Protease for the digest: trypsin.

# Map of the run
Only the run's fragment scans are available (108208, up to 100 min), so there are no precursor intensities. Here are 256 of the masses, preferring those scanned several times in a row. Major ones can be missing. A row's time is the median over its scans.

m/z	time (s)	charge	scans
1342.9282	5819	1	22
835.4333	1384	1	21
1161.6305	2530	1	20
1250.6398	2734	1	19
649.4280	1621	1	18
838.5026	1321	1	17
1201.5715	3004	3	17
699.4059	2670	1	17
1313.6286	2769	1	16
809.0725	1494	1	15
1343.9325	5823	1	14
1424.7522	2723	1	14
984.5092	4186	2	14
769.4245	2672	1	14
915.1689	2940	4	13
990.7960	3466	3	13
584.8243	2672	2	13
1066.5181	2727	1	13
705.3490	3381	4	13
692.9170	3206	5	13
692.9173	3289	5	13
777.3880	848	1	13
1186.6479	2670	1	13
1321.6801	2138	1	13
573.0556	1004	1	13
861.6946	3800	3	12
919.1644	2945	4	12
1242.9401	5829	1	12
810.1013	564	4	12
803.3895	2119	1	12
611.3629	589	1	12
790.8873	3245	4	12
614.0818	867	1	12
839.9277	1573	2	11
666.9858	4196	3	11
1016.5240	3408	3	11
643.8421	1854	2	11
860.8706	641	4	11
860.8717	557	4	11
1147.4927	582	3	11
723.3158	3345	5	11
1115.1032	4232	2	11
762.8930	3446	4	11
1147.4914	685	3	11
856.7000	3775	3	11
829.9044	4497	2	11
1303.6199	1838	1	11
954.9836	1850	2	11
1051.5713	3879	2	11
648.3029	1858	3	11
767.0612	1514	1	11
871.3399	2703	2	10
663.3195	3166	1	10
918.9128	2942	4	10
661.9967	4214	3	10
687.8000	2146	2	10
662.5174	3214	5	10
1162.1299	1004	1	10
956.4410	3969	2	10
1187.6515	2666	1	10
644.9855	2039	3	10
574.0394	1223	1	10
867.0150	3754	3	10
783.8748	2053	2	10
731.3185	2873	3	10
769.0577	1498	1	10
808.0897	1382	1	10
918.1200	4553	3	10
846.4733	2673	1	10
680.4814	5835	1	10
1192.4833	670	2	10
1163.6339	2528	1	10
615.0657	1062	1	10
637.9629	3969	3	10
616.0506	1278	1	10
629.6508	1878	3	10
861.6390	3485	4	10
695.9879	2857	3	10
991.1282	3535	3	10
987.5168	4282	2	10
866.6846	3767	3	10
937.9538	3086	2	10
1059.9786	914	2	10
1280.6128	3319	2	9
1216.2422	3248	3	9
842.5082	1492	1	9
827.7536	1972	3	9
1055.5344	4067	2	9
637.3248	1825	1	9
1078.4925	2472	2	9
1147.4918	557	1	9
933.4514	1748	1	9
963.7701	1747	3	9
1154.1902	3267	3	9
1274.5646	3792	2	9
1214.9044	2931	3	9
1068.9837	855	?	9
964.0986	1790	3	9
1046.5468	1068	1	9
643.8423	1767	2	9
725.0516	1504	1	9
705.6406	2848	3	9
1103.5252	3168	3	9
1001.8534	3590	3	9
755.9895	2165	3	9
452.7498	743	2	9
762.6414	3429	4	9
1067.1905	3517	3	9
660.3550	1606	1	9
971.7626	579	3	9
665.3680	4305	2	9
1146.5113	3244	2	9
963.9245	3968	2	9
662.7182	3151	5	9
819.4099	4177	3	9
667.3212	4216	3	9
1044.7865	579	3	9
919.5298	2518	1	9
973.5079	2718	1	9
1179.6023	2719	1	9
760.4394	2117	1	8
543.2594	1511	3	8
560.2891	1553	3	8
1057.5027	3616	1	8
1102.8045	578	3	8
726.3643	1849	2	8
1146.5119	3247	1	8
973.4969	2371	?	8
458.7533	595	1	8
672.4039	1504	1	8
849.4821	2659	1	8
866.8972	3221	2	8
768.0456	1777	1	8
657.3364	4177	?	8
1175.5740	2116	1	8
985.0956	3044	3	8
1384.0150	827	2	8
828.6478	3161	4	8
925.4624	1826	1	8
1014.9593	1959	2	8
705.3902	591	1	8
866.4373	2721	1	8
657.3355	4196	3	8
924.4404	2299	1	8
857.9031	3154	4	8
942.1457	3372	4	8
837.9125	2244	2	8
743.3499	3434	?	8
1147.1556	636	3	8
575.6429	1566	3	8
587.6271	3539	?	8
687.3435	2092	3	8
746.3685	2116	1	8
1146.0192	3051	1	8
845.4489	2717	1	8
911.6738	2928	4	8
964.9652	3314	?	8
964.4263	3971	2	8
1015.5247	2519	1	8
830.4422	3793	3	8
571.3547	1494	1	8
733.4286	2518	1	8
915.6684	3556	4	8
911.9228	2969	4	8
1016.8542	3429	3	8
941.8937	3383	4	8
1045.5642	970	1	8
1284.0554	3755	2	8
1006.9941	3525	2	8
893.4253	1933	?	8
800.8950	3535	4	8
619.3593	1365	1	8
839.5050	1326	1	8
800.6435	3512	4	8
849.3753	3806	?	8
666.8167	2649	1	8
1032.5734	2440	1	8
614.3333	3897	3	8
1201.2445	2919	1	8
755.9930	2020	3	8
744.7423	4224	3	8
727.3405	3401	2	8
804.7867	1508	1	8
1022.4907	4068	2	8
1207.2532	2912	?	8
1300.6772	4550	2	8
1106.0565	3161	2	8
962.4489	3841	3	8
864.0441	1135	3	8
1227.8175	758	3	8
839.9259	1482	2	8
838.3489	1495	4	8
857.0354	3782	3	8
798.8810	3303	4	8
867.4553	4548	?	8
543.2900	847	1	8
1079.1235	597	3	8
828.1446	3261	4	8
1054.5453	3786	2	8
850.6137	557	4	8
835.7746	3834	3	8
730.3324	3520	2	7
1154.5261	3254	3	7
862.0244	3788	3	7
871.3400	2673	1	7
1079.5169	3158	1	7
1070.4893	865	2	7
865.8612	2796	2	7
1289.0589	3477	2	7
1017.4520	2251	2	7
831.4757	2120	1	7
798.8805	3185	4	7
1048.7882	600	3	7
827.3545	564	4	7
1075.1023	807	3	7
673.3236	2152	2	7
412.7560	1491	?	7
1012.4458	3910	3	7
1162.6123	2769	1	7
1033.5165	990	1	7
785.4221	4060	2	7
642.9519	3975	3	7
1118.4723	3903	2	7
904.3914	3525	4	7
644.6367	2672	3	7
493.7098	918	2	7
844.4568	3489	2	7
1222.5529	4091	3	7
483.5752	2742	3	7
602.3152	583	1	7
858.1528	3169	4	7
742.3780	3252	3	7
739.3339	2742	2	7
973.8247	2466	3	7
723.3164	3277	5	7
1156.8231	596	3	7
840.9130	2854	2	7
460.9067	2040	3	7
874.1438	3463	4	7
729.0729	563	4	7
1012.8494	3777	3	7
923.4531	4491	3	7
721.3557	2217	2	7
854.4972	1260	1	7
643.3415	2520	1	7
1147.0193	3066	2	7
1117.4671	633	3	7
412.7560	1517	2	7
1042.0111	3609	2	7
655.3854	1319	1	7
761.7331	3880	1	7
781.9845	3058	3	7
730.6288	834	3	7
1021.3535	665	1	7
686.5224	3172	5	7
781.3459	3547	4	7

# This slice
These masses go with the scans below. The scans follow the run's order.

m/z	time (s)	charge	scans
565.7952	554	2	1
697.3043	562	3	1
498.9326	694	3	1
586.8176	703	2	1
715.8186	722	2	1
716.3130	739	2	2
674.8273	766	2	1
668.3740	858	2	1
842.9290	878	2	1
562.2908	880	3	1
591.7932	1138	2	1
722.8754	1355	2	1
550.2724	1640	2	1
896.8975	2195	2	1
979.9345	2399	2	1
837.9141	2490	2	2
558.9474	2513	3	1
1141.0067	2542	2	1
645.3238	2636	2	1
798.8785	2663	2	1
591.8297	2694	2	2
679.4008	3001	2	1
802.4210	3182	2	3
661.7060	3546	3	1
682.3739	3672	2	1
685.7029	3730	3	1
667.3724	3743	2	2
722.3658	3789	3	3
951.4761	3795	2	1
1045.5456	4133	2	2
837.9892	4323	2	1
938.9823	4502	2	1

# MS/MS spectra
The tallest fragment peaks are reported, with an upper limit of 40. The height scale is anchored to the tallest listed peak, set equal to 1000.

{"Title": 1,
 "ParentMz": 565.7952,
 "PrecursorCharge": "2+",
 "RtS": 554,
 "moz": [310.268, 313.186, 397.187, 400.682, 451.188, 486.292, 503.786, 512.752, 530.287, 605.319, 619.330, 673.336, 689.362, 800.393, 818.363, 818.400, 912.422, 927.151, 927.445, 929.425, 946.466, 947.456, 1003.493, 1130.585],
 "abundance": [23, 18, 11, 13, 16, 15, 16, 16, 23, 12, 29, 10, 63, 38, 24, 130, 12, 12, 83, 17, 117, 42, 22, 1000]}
Peak annotations: y6 = 689.362, y7 +E = 818.400, y8 +Q = 946.466, b3 +ALQ = 313.186, b8 = 927.445, y7-H2O = 800.393, y8-NH3 = 929.425, prec = 1130.585
Best hit: ALQEAREEGK
Certainty: probable
Also possible: none found

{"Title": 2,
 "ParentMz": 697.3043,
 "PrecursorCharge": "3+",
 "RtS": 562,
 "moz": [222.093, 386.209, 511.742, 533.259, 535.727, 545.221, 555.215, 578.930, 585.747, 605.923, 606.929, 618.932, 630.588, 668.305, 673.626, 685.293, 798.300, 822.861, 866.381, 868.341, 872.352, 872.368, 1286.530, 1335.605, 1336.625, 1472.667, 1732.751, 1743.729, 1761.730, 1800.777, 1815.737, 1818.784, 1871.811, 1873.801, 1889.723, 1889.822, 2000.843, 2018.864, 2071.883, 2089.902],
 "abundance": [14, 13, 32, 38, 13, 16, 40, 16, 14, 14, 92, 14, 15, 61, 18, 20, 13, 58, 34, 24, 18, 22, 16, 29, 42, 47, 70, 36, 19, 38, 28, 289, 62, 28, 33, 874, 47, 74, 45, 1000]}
Peak annotations: y4 = 533.259, y8^2 = 511.742, y11 +PTD = 1335.605, y11^2 = 668.305, y12 +H = 1472.667, y14^2 +GD = 822.861, y15^2 +S = 866.381, y16 +S = 1818.784, y16^3 = 606.929, y17 +A = 1889.822, y18 +E = 2018.864, y18^3 = 673.626, b17 = 1815.737, y3-H2O = 386.209, y16-H2O = 1800.777, y17-H2O = 1871.811, y18-H2O = 2000.843, prec = 2089.902
Best hit: AEASSGDHPTDTEMKEEQK
Certainty: confident
Also possible: none found

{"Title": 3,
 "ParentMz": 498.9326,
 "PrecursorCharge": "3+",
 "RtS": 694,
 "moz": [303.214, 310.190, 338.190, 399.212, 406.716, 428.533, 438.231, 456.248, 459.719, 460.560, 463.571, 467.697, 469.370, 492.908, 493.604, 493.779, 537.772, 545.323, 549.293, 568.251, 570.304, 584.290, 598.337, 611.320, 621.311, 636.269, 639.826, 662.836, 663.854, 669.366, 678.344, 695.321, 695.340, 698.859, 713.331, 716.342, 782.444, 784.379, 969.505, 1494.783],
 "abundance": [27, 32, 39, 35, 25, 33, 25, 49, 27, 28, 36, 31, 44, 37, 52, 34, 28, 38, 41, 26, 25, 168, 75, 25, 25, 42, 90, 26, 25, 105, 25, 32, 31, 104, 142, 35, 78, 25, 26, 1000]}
Peak annotations: y3 +HSR = 399.212, y5 +GQ = 584.290, y6 +E = 713.331, y12^2 = 662.836, b6 = 598.337, b7 +A = 669.366, b8 +L = 782.444, b9^2 +E = 456.248, y6-H2O = 695.321, prec = 1494.783
Best hit: VAGRVDALEGQHSR
Certainty: probable
Also possible: none found

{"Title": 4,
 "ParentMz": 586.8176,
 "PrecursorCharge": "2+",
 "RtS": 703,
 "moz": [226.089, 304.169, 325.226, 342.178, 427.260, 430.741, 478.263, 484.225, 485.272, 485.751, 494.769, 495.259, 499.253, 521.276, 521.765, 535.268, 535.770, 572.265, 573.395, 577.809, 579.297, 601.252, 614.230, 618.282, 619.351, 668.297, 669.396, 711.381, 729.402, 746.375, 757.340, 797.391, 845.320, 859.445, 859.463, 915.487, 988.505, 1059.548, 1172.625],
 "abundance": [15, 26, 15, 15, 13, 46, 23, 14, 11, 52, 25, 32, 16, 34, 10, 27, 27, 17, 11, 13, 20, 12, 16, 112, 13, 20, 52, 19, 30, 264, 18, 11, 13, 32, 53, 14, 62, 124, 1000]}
Peak annotations: y5 = 618.282, y6 +K = 746.375, y7 +L = 859.463, y8 +E = 988.505, y9 +A = 1059.548, b4 = 427.260, b6 +KN = 669.396, y5-NH3 = 601.252, y8-H2O^2 = 485.751, y9-H2O^2 = 521.276, y9-NH3^2 = 521.765, prec-H2O^2 = 577.809, prec = 1172.625, ELKN internal = 485.272
Best hit: LAELKNEAER
Certainty: confident
Also possible: none found

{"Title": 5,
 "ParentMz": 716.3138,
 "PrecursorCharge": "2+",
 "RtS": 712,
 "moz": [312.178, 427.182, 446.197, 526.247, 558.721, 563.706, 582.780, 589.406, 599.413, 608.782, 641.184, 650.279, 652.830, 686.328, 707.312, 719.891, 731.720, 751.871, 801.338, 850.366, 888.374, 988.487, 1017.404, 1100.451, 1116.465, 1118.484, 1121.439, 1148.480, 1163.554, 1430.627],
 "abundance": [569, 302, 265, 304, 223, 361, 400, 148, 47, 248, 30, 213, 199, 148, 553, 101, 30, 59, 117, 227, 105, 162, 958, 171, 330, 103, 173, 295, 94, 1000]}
Peak annotations: y2 +HR = 312.178, y6 = 801.338, y7 +S = 888.374, y8 +E = 1017.404, y9 +V = 1116.465, b5-H2O = 526.247, prec-H2O^2 = 707.312
Best hit: ESVVESNMEN[Deamidated]HR
Certainty: likely
Also possible: none found

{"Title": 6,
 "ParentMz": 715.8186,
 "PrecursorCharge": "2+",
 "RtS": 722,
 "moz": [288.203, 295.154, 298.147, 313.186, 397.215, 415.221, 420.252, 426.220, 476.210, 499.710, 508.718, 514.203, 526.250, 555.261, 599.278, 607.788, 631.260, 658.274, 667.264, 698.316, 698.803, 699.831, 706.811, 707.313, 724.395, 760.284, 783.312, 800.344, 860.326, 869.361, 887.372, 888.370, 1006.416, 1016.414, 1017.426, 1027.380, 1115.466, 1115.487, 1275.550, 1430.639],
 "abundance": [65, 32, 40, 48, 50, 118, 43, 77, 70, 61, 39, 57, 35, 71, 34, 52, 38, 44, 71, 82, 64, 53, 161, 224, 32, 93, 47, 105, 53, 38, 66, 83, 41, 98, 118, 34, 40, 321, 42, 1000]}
Peak annotations: y3 +NHR = 426.220, y4 +E = 555.261, y6 +NM = 800.344, y7 +S = 887.372, y8 +E = 1016.414, y8^2 = 508.718, y9 +V = 1115.487, y10^2 +V = 607.788, b4 = 415.221, y2-NH3 = 295.154, y6-NH3 = 783.312, y7-H2O = 869.361, y8-H2O^2 = 499.710, y10-NH3^2 = 599.278, b4-H2O = 397.215, b5-H2O = 526.250, prec-H2O^2 = 706.811, prec-NH3^2 = 707.313, y8 M+1 = 1017.426
Best hit: ESVVESNMENHR
Certainty: confident
Also possible: none found

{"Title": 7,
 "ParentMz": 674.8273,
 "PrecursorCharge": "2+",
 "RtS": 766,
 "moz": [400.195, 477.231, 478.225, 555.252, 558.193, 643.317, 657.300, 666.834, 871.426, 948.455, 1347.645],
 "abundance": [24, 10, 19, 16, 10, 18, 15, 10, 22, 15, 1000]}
Peak annotations: y4 = 477.231, y9 = 948.455, b3 +RQD = 400.195, b6 +TAA = 643.317, b8 +LD = 871.426, b5-NH3 = 555.252, prec = 1347.645
Best hit: RQDTAALDGNMR picked at isotope +1
Certainty: probable
Also possible: none found

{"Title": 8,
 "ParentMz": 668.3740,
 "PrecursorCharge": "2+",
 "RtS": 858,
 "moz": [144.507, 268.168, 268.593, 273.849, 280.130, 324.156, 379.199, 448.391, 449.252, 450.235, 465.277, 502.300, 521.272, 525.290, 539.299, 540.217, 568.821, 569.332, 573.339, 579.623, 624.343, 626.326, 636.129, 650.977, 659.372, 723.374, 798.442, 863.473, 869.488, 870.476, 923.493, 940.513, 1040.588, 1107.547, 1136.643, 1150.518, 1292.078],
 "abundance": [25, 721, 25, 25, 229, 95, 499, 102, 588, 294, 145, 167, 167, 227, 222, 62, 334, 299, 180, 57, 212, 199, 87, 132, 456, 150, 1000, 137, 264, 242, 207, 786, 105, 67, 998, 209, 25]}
Peak annotations: y4 = 502.300, y5 +A = 573.339, y7 +PQ = 798.442, y8 +A = 869.488, y9 +A = 940.513, y11 +PV = 1136.643, y11^2 = 568.821, y9-NH3 = 923.493, b3-NH3 = 280.130, b4-NH3 = 379.199, b5-H2O = 449.252, b5-NH3 = 450.235, b6-NH3 = 521.272, prec-H2O^2 = 659.372, APV internal = 268.168
Best hit: QAPVAAPQAQVQK
Certainty: confident
Also possible: none found

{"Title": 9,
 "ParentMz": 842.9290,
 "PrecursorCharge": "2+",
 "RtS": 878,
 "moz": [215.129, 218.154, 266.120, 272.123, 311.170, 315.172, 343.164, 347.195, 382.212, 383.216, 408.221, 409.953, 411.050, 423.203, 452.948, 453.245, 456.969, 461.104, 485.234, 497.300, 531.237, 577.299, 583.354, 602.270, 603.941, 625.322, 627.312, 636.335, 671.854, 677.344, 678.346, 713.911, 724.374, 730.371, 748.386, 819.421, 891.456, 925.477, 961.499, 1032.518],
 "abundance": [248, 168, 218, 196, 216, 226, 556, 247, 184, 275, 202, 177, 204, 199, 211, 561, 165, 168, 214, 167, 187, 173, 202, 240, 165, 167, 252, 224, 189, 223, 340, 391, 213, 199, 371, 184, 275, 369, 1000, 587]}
Peak annotations: y2 +AK = 218.154, y3 +E = 347.195, y6 +SKD = 677.344, y7 +A = 748.386, y8 +A = 819.421, y10 +AA = 961.499, y11 +A = 1032.518, y14^2 +PAA = 636.335, y15^2 +A = 671.854, b4 = 343.164, b9 = 724.374, y7-H2O = 730.371, AAE internal = 272.123, APAA internal = 311.170, PAAAA internal = 382.212, PAAAAA internal = 453.245
Best hit: AAAEAPAAAAAAASKDEAK
Certainty: confident
Also possible: none found

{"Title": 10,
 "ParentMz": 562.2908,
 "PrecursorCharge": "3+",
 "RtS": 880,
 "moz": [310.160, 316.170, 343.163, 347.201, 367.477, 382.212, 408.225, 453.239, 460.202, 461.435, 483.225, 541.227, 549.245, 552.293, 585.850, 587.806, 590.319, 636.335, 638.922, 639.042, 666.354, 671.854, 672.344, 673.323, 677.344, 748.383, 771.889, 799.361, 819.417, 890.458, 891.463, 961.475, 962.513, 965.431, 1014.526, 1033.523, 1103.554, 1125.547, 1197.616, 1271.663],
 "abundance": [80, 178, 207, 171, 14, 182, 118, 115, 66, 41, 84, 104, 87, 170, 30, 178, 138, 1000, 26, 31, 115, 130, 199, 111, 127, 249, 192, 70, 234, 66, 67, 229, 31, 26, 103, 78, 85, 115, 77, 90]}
The same neutral mass as scan 9, in a different charge state and at about the same time. The peaks in common include scan 9's b4, y6, y7, y8, y14^2 and y15^2.
Peak annotations: y5 = 590.319, y6 +S = 677.344, y7 +A = 748.383, y8 +A = 819.417, y9 +A = 890.458, y12 +AAA = 1103.554, y12^2 = 552.293, y13^2 +A = 587.806, y14 +P = 1271.663, y14^2 = 636.335, y15^2 +A = 671.854, y17^2 +AE = 771.889, b4 = 343.163, y11-H2O = 1014.526, SKDE internal = 460.202, y9 M+1 = 891.463
Best hit: AAAEAPAAAAAAASKDEAK
Certainty: confident
Also possible: none found

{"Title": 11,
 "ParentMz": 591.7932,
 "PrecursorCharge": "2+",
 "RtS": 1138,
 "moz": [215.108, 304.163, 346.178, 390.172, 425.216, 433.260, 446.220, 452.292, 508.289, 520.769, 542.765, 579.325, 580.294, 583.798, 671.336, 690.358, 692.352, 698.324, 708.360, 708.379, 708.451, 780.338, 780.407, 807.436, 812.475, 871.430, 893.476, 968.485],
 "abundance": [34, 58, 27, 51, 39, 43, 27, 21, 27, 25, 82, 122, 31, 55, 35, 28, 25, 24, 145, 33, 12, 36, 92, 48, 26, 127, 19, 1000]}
Peak annotations: y2 +ER = 304.163, y4 +FK = 579.325, y6 +YE = 871.430, y7 +P = 968.485, y5-H2O = 690.358, y5-NH3^2 = 346.178
Best hit: VDPYEFKER
Certainty: confident
Also possible: none found

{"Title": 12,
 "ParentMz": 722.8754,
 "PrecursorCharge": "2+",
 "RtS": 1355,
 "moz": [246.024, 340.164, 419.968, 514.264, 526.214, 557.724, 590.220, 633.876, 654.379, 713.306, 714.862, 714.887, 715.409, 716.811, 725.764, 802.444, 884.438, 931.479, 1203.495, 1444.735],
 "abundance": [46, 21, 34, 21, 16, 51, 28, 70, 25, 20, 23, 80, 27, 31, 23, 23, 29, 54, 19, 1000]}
Peak annotations: y6 = 715.409, y7 +S = 802.444, y8 +E = 931.479, b4 = 514.264, b6-NH3 = 713.306, prec = 1444.735
Best hit: RELDESLQVAER
Certainty: probable
Also possible: none found

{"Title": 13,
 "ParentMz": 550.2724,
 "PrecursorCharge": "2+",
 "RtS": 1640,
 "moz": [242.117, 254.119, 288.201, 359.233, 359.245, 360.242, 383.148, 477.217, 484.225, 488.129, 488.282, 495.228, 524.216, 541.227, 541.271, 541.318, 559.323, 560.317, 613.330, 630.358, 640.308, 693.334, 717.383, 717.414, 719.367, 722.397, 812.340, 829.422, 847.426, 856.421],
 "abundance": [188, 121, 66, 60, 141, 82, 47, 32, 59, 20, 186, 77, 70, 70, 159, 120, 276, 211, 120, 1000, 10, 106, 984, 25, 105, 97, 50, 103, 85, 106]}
Peak annotations: y2 +LR = 288.201, y3 +A = 359.245, y4 +E = 488.282, y5 +A = 559.323, y6 +A = 630.358, y7 +S = 717.383, b6 = 541.227, b9 +AEA = 812.340, y5-H2O = 541.318, y6-NH3 = 613.330, prec-H2O^2 = 541.271
Best hit: [Gln->pyro-Glu]-QAAESAAEALR
Certainty: confident
Also possible: none found

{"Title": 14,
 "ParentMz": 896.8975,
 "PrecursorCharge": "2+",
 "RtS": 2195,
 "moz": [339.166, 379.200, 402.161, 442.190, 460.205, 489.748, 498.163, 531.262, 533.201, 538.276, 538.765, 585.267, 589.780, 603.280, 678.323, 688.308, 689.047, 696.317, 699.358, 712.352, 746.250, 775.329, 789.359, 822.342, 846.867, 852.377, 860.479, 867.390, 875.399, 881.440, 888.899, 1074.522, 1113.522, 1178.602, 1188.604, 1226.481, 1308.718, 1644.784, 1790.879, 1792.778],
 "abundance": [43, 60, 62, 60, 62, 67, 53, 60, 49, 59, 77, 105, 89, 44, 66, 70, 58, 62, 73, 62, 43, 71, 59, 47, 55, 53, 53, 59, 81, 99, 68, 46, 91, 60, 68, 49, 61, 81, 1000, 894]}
Peak annotations: y9 = 1113.522, y11^2 +MF = 696.317, b4 = 402.161, b5 +M = 533.201, prec = 1792.778
Best hit: TNGEMFTHTFSETYK
Certainty: probable
Also possible: none found

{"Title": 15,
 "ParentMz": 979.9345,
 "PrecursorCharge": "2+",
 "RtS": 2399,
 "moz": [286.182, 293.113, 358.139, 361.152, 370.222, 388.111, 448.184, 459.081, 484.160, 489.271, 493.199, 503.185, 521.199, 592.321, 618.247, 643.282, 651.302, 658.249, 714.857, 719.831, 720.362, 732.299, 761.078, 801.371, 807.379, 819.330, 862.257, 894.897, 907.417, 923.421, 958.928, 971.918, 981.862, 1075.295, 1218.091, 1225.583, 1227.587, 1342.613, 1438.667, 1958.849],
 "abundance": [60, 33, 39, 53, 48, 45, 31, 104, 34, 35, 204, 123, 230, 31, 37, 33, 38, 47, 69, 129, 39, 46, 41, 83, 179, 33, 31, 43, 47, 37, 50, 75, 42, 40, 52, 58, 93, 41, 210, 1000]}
Peak annotations: y7 = 720.362, y8 +S = 807.379, y11 +SFW = 1227.587, y14 +PGG = 1438.667, y14^2 = 719.831, y15^2 +Y = 801.371, b5 = 358.139, b6 +Y = 521.199, b7 +P = 618.247, b9 +GG = 732.299, b10 +S = 819.330, b6-H2O = 503.185, prec = 1958.849
Best hit: GGGGEYPGGSFWSEGTQTGK
Certainty: probable
Also possible: none found

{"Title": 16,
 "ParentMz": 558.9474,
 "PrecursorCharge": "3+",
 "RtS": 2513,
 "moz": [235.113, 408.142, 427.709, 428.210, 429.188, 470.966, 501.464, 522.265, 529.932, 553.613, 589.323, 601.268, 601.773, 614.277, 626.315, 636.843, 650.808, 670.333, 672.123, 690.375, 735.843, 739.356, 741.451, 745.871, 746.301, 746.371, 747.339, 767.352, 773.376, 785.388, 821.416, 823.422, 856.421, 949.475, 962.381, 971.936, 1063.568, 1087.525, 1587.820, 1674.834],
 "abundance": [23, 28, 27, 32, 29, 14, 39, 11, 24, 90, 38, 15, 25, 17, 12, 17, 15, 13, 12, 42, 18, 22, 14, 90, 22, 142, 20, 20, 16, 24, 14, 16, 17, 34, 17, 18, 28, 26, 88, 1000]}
Peak annotations: y5 = 589.323, y6 +T = 690.375, y7 +M = 821.416, y8 +Q = 949.475, y13^2 = 745.871, y14^3 +P = 529.932, b8^2 = 427.709, b11^2 +MTD = 601.268, b12^2 +V = 650.808, y14-H2O^2 = 785.388, y13^2 M+1 = 746.371
Best hit: SPGYAHLQMTDVISR
Certainty: confident
Also possible: none found

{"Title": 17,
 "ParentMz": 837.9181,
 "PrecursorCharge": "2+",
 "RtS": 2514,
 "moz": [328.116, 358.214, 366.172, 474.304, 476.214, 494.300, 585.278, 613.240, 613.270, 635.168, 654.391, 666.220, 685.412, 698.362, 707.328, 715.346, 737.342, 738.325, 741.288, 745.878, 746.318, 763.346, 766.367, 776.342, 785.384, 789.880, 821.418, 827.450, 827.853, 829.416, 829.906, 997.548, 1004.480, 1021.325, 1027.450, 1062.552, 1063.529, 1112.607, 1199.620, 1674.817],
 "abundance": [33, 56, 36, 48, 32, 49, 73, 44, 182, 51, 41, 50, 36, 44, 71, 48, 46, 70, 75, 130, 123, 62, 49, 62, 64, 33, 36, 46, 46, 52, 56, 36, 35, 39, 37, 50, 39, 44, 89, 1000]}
Peak annotations: y4 = 474.304, y7 +MTD = 821.418, y9 +LQ = 1062.552, y10 +H = 1199.620, y13^2 +GYA = 745.878, b5 = 476.214, b6 +H = 613.270, a6 = 585.278, prec = 1674.817
Best hit: SPGYAHLQMTDVISR
Certainty: probable
Also possible: none found

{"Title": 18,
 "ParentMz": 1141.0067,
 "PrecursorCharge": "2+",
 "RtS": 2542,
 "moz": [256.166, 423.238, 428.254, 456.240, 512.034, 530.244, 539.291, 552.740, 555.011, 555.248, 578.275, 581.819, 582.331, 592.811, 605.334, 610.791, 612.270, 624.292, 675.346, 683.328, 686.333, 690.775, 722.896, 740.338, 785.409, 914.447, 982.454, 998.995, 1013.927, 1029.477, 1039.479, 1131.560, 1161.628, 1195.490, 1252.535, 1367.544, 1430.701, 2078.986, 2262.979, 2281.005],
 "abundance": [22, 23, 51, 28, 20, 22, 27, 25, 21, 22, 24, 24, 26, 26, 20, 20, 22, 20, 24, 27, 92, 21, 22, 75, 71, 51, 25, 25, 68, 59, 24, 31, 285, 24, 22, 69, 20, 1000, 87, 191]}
Peak annotations: y3 +FTR = 423.238, y5 +EM = 683.328, y6 +G = 740.338, y10 = 1195.490, y11 +G = 1252.535, y12 +D = 1367.544, b3 +ALA = 256.166, b5 +AE = 456.240, b7 +TE = 686.333, b8 +V = 785.409, b9 +E = 914.447, b10 +D = 1029.477, b6-H2O = 539.291, a5 = 428.254, prec = 2281.005
Best hit: ALAAETEVEDGPNDEGEMFTR
Certainty: confident
Also possible: none found

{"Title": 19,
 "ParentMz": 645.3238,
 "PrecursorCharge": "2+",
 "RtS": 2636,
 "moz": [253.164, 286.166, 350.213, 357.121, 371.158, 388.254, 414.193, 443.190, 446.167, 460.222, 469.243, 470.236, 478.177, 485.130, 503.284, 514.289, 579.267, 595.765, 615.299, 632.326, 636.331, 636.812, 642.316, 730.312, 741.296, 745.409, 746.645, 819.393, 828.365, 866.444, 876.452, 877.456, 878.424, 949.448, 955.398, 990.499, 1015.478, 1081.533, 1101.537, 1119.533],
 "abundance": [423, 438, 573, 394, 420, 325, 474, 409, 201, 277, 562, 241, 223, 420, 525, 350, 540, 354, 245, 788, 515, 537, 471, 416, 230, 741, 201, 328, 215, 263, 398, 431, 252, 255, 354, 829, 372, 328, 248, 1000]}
Peak annotations: y3 +LQK = 388.254, y4 +D = 503.284, y5 +E = 632.326, y6 +I = 745.409, y7 +M = 876.452, y8 +N = 990.499, y9 +E = 1119.533, b9 = 1015.478, y5-NH3 = 615.299, y9-H2O = 1101.537, prec-NH3^2 = 636.812, y7 M+1 = 877.456
Best hit: AVENMIEDLQK
Certainty: confident
Also possible: none found

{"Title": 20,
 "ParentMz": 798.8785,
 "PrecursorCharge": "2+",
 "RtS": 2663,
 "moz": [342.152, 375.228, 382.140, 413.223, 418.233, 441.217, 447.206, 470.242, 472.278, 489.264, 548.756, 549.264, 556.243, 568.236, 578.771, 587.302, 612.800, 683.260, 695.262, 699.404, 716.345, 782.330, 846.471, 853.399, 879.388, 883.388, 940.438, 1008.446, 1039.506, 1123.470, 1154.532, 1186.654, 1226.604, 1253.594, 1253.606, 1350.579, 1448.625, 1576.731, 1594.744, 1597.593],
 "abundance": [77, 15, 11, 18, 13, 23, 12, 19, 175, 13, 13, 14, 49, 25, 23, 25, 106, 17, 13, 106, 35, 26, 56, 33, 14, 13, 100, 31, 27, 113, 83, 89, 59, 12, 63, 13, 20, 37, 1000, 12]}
Peak annotations: no ion series assigned
Best hit: no peptide assigned

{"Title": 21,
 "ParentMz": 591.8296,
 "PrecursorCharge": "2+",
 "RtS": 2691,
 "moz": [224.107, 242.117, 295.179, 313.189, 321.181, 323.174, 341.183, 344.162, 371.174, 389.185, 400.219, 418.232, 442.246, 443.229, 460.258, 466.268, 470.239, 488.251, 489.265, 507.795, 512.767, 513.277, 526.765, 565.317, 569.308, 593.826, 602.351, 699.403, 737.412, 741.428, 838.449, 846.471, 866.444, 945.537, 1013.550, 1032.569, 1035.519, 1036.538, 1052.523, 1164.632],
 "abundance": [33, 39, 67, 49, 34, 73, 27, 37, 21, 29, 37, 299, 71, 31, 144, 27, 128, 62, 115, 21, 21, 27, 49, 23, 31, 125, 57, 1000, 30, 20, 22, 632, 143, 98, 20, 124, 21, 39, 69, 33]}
Peak annotations: y3 +ERR = 460.258, y3-H2O = 442.246, y3-NH3 = 443.229
Best hit: SGRPQPPERR picked at isotope +3
Certainty: unlikely
Also possible: none found

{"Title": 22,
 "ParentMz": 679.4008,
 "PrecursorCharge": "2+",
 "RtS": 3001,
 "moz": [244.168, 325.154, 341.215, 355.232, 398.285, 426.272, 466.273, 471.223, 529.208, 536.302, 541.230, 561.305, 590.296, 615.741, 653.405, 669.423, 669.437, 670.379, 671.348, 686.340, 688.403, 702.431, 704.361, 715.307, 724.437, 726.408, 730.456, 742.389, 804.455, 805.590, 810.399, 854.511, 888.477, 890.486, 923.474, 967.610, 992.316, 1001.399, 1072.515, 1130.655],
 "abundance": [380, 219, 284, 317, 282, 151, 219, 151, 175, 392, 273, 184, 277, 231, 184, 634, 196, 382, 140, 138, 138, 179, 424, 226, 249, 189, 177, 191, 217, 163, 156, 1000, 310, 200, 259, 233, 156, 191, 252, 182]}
Peak annotations: y2 +PK = 244.168, y7 = 669.423, y9 +GQ = 854.511, y10 +L = 967.610, y11 +Y = 1130.655, b5 = 561.305, b6-H2O = 671.348, b7-H2O = 742.389, prec-H2O^2 = 670.379, AGLL internal = 355.232
Best hit: QVYLGQAGLLAPK
Certainty: confident
Also possible: none found

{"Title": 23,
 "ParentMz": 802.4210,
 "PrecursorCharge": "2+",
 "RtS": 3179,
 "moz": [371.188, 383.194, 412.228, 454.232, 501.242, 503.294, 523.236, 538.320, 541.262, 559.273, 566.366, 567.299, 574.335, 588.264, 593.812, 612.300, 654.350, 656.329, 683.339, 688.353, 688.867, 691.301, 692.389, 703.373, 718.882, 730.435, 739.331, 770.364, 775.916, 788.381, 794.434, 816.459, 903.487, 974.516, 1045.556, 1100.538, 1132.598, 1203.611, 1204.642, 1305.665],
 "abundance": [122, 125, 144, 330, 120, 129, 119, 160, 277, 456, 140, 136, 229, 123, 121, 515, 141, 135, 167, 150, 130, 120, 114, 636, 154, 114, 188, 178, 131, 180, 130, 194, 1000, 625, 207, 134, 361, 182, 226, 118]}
Peak annotations: y4 = 503.294, y5 +A = 574.335, y6 +E = 703.373, y7 +L = 816.459, y8 +S = 903.487, y9 +A = 974.516, y10 +A = 1045.556, y11 +S = 1132.598, y12 +A = 1203.611, y14^2 +AT = 688.353, b6 = 559.273, b9 +AAS = 788.381, y12-NH3^2 = 593.812, b4-H2O = 383.194, b5-H2O = 454.232, b6-H2O = 541.262, b7-H2O = 612.300, b8-H2O = 683.339, b9-H2O = 770.364
Best hit: DIATASAASLEALQSR
Certainty: confident
Also possible: none found

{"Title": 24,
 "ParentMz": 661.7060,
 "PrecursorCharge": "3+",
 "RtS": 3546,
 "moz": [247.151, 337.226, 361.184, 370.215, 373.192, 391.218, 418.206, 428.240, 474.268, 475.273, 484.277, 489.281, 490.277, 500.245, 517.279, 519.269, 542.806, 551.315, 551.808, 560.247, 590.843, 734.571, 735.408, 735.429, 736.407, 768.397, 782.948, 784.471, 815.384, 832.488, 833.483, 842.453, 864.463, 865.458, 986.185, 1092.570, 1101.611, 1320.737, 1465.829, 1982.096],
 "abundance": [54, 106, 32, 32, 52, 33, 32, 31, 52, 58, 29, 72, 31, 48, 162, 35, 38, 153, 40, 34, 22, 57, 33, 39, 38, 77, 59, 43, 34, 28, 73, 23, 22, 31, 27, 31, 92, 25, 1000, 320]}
Peak annotations: y7 = 832.488, y10 +PAT = 1101.611, y10^2 = 551.315, y14 = 1465.829, y15^2 +V = 782.948, b4 = 418.206, b5 +V = 517.279, b8 +PPG = 768.397, y10-NH3^2 = 542.806, b5-NH3 = 500.245, b9-NH3 = 864.463, a5 = 489.281, prec = 1982.096, PATTL internal = 484.277
Best hit: FGVNVPPGIPATTLDEVKK picked at isotope +1
Certainty: probable
Also possible: none found

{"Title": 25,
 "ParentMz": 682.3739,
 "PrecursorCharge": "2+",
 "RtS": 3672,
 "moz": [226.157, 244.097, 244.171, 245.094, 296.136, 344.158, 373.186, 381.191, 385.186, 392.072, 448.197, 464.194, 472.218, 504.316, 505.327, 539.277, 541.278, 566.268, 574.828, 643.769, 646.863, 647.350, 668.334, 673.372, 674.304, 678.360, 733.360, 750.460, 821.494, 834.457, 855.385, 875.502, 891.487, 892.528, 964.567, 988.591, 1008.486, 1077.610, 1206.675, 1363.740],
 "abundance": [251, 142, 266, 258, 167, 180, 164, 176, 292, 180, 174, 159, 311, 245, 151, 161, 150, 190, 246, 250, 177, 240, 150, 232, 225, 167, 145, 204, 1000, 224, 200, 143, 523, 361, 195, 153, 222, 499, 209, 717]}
Peak annotations: y4 = 504.316, y6 +VF = 750.460, y7 +A = 821.494, y8 +A = 892.528, y11 +GGA = 1077.610, y12^2 +A = 574.828, y14^2 +SG = 646.863, b5 = 344.158, b7 +GA = 472.218, y2-H2O = 226.157, y8-NH3 = 875.502, prec-H2O^2 = 673.372, prec = 1363.740
Best hit: ASGAGGAAAVFFIPK
Certainty: confident
Also possible: none found

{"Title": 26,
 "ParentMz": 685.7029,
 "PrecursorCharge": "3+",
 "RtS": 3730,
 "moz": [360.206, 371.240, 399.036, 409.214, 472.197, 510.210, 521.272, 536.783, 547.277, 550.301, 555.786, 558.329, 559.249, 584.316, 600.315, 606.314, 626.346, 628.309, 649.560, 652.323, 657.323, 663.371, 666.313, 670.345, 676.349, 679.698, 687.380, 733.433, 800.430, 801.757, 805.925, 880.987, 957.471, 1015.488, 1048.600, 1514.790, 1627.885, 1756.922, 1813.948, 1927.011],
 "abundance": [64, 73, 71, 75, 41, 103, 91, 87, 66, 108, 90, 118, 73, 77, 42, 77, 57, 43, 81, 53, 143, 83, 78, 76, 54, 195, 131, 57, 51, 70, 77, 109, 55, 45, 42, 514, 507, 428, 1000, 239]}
Peak annotations: y3 +GQR = 360.206, y5 +VV = 558.329, y6 +E = 687.380, y14 = 1514.790, y15 +L = 1627.885, y16 +E = 1756.922, y17 +G = 1813.948, y18 +L = 1927.011, b13^2 = 628.309, y6-NH3 = 670.345, y12-NH3^2 = 663.371, y15-NH3^2 = 805.925, b11-H2O^2 = 547.277, b14-NH3^2 = 676.349, prec-H2O^3 = 679.698
Best hit: GALGELDGRLESGLEVVGQR
Certainty: probable
Also possible: none found

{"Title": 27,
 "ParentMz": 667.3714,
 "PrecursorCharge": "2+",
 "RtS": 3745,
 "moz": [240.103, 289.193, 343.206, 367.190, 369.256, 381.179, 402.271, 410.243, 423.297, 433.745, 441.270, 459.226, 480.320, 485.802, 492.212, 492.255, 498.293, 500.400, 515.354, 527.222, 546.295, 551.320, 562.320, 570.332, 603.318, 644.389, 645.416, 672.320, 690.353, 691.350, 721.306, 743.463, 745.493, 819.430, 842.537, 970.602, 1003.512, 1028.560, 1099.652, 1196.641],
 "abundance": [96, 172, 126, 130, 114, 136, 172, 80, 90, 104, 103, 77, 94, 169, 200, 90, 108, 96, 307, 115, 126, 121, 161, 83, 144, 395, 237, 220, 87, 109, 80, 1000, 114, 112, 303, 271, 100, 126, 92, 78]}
Peak annotations: y4 = 402.271, y5 +L = 515.354, y6 +E = 644.389, y7 +V = 743.463, y8 +V = 842.537, y9 +Q = 970.602, y9^2 = 485.802, y10 +E = 1099.652, b4 = 492.212, b6 +VV = 690.353, VVEL internal = 441.270
Best hit: FSEQVVELLAAK
Certainty: confident
Also possible: none found

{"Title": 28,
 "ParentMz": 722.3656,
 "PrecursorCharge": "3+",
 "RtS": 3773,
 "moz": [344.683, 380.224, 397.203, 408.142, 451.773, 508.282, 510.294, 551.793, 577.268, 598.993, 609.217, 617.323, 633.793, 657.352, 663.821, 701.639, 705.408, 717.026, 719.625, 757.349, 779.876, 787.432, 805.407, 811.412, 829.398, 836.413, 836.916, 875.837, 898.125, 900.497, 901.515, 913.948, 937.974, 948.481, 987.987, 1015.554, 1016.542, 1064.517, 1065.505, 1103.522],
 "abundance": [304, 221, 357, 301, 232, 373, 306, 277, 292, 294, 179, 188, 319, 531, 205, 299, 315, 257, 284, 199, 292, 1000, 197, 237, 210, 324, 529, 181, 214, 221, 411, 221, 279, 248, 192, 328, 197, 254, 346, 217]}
Peak annotations: y3 +YSK = 397.203, y4 +L = 510.294, y5 +F = 657.352, y8 +GSF = 948.481, y15^2 = 836.413, b6^2 = 344.683, b7 +V = 787.432, b9 +LD = 1015.554, b9^2 = 508.282, b10^2 +S = 551.793, y15^2 M+1 = 836.916
Best hit: YKTTPPVLDSDGSFFLYSK
Certainty: confident
Also possible: none found

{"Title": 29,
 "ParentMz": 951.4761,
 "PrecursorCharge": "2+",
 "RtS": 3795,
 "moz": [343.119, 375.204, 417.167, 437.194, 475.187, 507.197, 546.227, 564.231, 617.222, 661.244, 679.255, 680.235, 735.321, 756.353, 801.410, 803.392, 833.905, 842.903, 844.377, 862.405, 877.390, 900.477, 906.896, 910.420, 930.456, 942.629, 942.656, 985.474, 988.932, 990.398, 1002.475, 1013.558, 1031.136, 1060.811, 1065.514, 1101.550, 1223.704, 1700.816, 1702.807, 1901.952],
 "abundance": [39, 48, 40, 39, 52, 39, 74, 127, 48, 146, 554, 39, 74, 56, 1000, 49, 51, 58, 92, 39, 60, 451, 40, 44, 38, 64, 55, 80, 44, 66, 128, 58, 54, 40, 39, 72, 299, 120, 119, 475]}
Peak annotations: y3 +AER = 375.204, y7 = 801.410, y8 +V = 900.477, y9 +I = 1013.558, y11 +PI = 1223.704, b5 = 564.231, b6 +D = 679.255, b9 +PII = 1002.475, b10 +V = 1101.550, b5-H2O = 546.227, b6-H2O = 661.244, prec = 1901.952
Best hit: FGTEEDPIIVPSLEAER
Certainty: probable
Also possible: none found

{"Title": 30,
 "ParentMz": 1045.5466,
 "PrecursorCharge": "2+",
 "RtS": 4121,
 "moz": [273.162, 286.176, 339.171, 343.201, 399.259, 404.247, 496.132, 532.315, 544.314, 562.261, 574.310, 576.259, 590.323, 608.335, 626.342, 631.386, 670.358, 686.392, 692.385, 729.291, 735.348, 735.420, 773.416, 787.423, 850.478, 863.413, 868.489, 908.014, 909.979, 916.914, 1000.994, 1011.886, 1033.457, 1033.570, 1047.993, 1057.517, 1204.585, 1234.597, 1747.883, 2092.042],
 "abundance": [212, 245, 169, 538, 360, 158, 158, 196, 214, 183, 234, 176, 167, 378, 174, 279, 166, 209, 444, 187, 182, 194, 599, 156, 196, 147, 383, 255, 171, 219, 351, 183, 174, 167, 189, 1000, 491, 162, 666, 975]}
Peak annotations: y4 = 404.247, y5 +Q = 532.315, y8 +SDE = 863.413, y10 +PP = 1057.517, y11 +F = 1204.585, y16 = 1747.883, y17^2 +A = 909.979, b4 = 343.201, b7 +PSV = 626.342, b8 +F = 773.416, b10 +IF = 1033.570, b7-H2O = 608.335, b9-H2O = 868.489, PSVFI internal = 544.314
Best hit: TVAAPSVFIFPPSDEQLKSG
Certainty: probable
Also possible: none found

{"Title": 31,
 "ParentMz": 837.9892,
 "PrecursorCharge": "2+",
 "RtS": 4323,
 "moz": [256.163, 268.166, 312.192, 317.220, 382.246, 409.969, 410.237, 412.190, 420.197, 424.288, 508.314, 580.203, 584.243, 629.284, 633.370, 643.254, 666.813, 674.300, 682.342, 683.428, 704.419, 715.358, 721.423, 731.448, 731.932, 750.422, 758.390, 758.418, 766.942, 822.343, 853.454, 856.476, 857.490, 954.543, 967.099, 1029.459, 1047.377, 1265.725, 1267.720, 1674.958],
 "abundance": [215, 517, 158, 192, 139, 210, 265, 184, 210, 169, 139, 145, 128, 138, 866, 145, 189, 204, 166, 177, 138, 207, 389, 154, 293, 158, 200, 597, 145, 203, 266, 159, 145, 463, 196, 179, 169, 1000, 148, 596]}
Peak annotations: y3 +LGK = 317.220, y7 = 758.418, y8 +V = 857.490, y9 +P = 954.543, y12 +PTL = 1265.725, y12^2 = 633.370, y15^2 +APV = 766.942, b5 = 410.237, b8 +PTL = 721.423, a5 = 382.246, prec = 1674.958, APV internal = 268.166, PTL internal = 312.192, PVPTL internal = 508.314
Best hit: AAAPVPTLPVPSWALGK
Certainty: probable
Also possible: none found

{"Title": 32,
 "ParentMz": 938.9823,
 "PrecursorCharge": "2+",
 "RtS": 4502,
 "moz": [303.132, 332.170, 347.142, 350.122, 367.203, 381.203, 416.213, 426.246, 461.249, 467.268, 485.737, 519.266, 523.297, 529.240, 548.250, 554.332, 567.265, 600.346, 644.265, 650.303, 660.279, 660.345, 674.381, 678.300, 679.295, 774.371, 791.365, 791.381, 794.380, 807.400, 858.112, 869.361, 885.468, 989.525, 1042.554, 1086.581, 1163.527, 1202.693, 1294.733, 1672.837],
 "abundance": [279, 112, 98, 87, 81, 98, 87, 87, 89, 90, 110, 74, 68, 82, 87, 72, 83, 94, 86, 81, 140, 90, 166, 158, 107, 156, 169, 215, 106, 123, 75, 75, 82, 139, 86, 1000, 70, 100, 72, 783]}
Peak annotations: y6 = 674.381, y9 +SDL = 989.525, y10 +P = 1086.581, y11^2 +L = 600.346, b3 +SQS = 303.132, b4 +L = 416.213, b6 +MM = 678.300, b7 +L = 791.381, y8-NH3 = 885.468, b5-H2O = 529.240, b6-H2O = 660.279, a6 = 650.303
Best hit: SQSLMMLPSDLALLSDR
Certainty: probable
Also possible: none found

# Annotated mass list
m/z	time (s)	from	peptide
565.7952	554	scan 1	ALQEAREEGK
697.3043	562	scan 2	AEASSGDHPTDTEMKEEQK
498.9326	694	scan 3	VAGRVDALEGQHSR
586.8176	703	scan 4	LAELKNEAER
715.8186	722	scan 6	ESVVESNMENHR
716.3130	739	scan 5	ESVVESNMEN[Deamidated]HR (uncertain)
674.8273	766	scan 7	RQDTAALDGNMR picked at isotope +1
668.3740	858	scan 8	QAPVAAPQAQVQK
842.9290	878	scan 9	AAAEAPAAAAAAASKDEAK
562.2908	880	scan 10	AAAEAPAAAAAAASKDEAK
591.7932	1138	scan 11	VDPYEFKER
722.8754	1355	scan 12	RELDESLQVAER
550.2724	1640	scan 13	[Gln->pyro-Glu]-QAAESAAEALR
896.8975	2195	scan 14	TNGEMFTHTFSETYK
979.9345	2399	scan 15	GGGGEYPGGSFWSEGTQTGK
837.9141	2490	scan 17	SPGYAHLQMTDVISR
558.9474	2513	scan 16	SPGYAHLQMTDVISR
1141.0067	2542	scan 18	ALAAETEVEDGPNDEGEMFTR
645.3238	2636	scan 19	AVENMIEDLQK
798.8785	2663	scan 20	unlabelled
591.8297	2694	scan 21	SGRPQPPERR picked at isotope +3 (only a guess)
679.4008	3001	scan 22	QVYLGQAGLLAPK
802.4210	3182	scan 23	DIATASAASLEALQSR
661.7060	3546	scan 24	FGVNVPPGIPATTLDEVKK picked at isotope +1
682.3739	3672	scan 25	ASGAGGAAAVFFIPK
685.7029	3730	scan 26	GALGELDGRLESGLEVVGQR
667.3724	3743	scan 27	FSEQVVELLAAK
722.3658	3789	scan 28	YKTTPPVLDSDGSFFLYSK
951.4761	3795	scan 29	FGTEEDPIIVPSLEAER
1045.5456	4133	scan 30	TVAAPSVFIFPPSDEQLKSG
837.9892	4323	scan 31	AAAPVPTLPVPSWALGK
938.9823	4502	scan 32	SQSLMMLPSDLALLSDR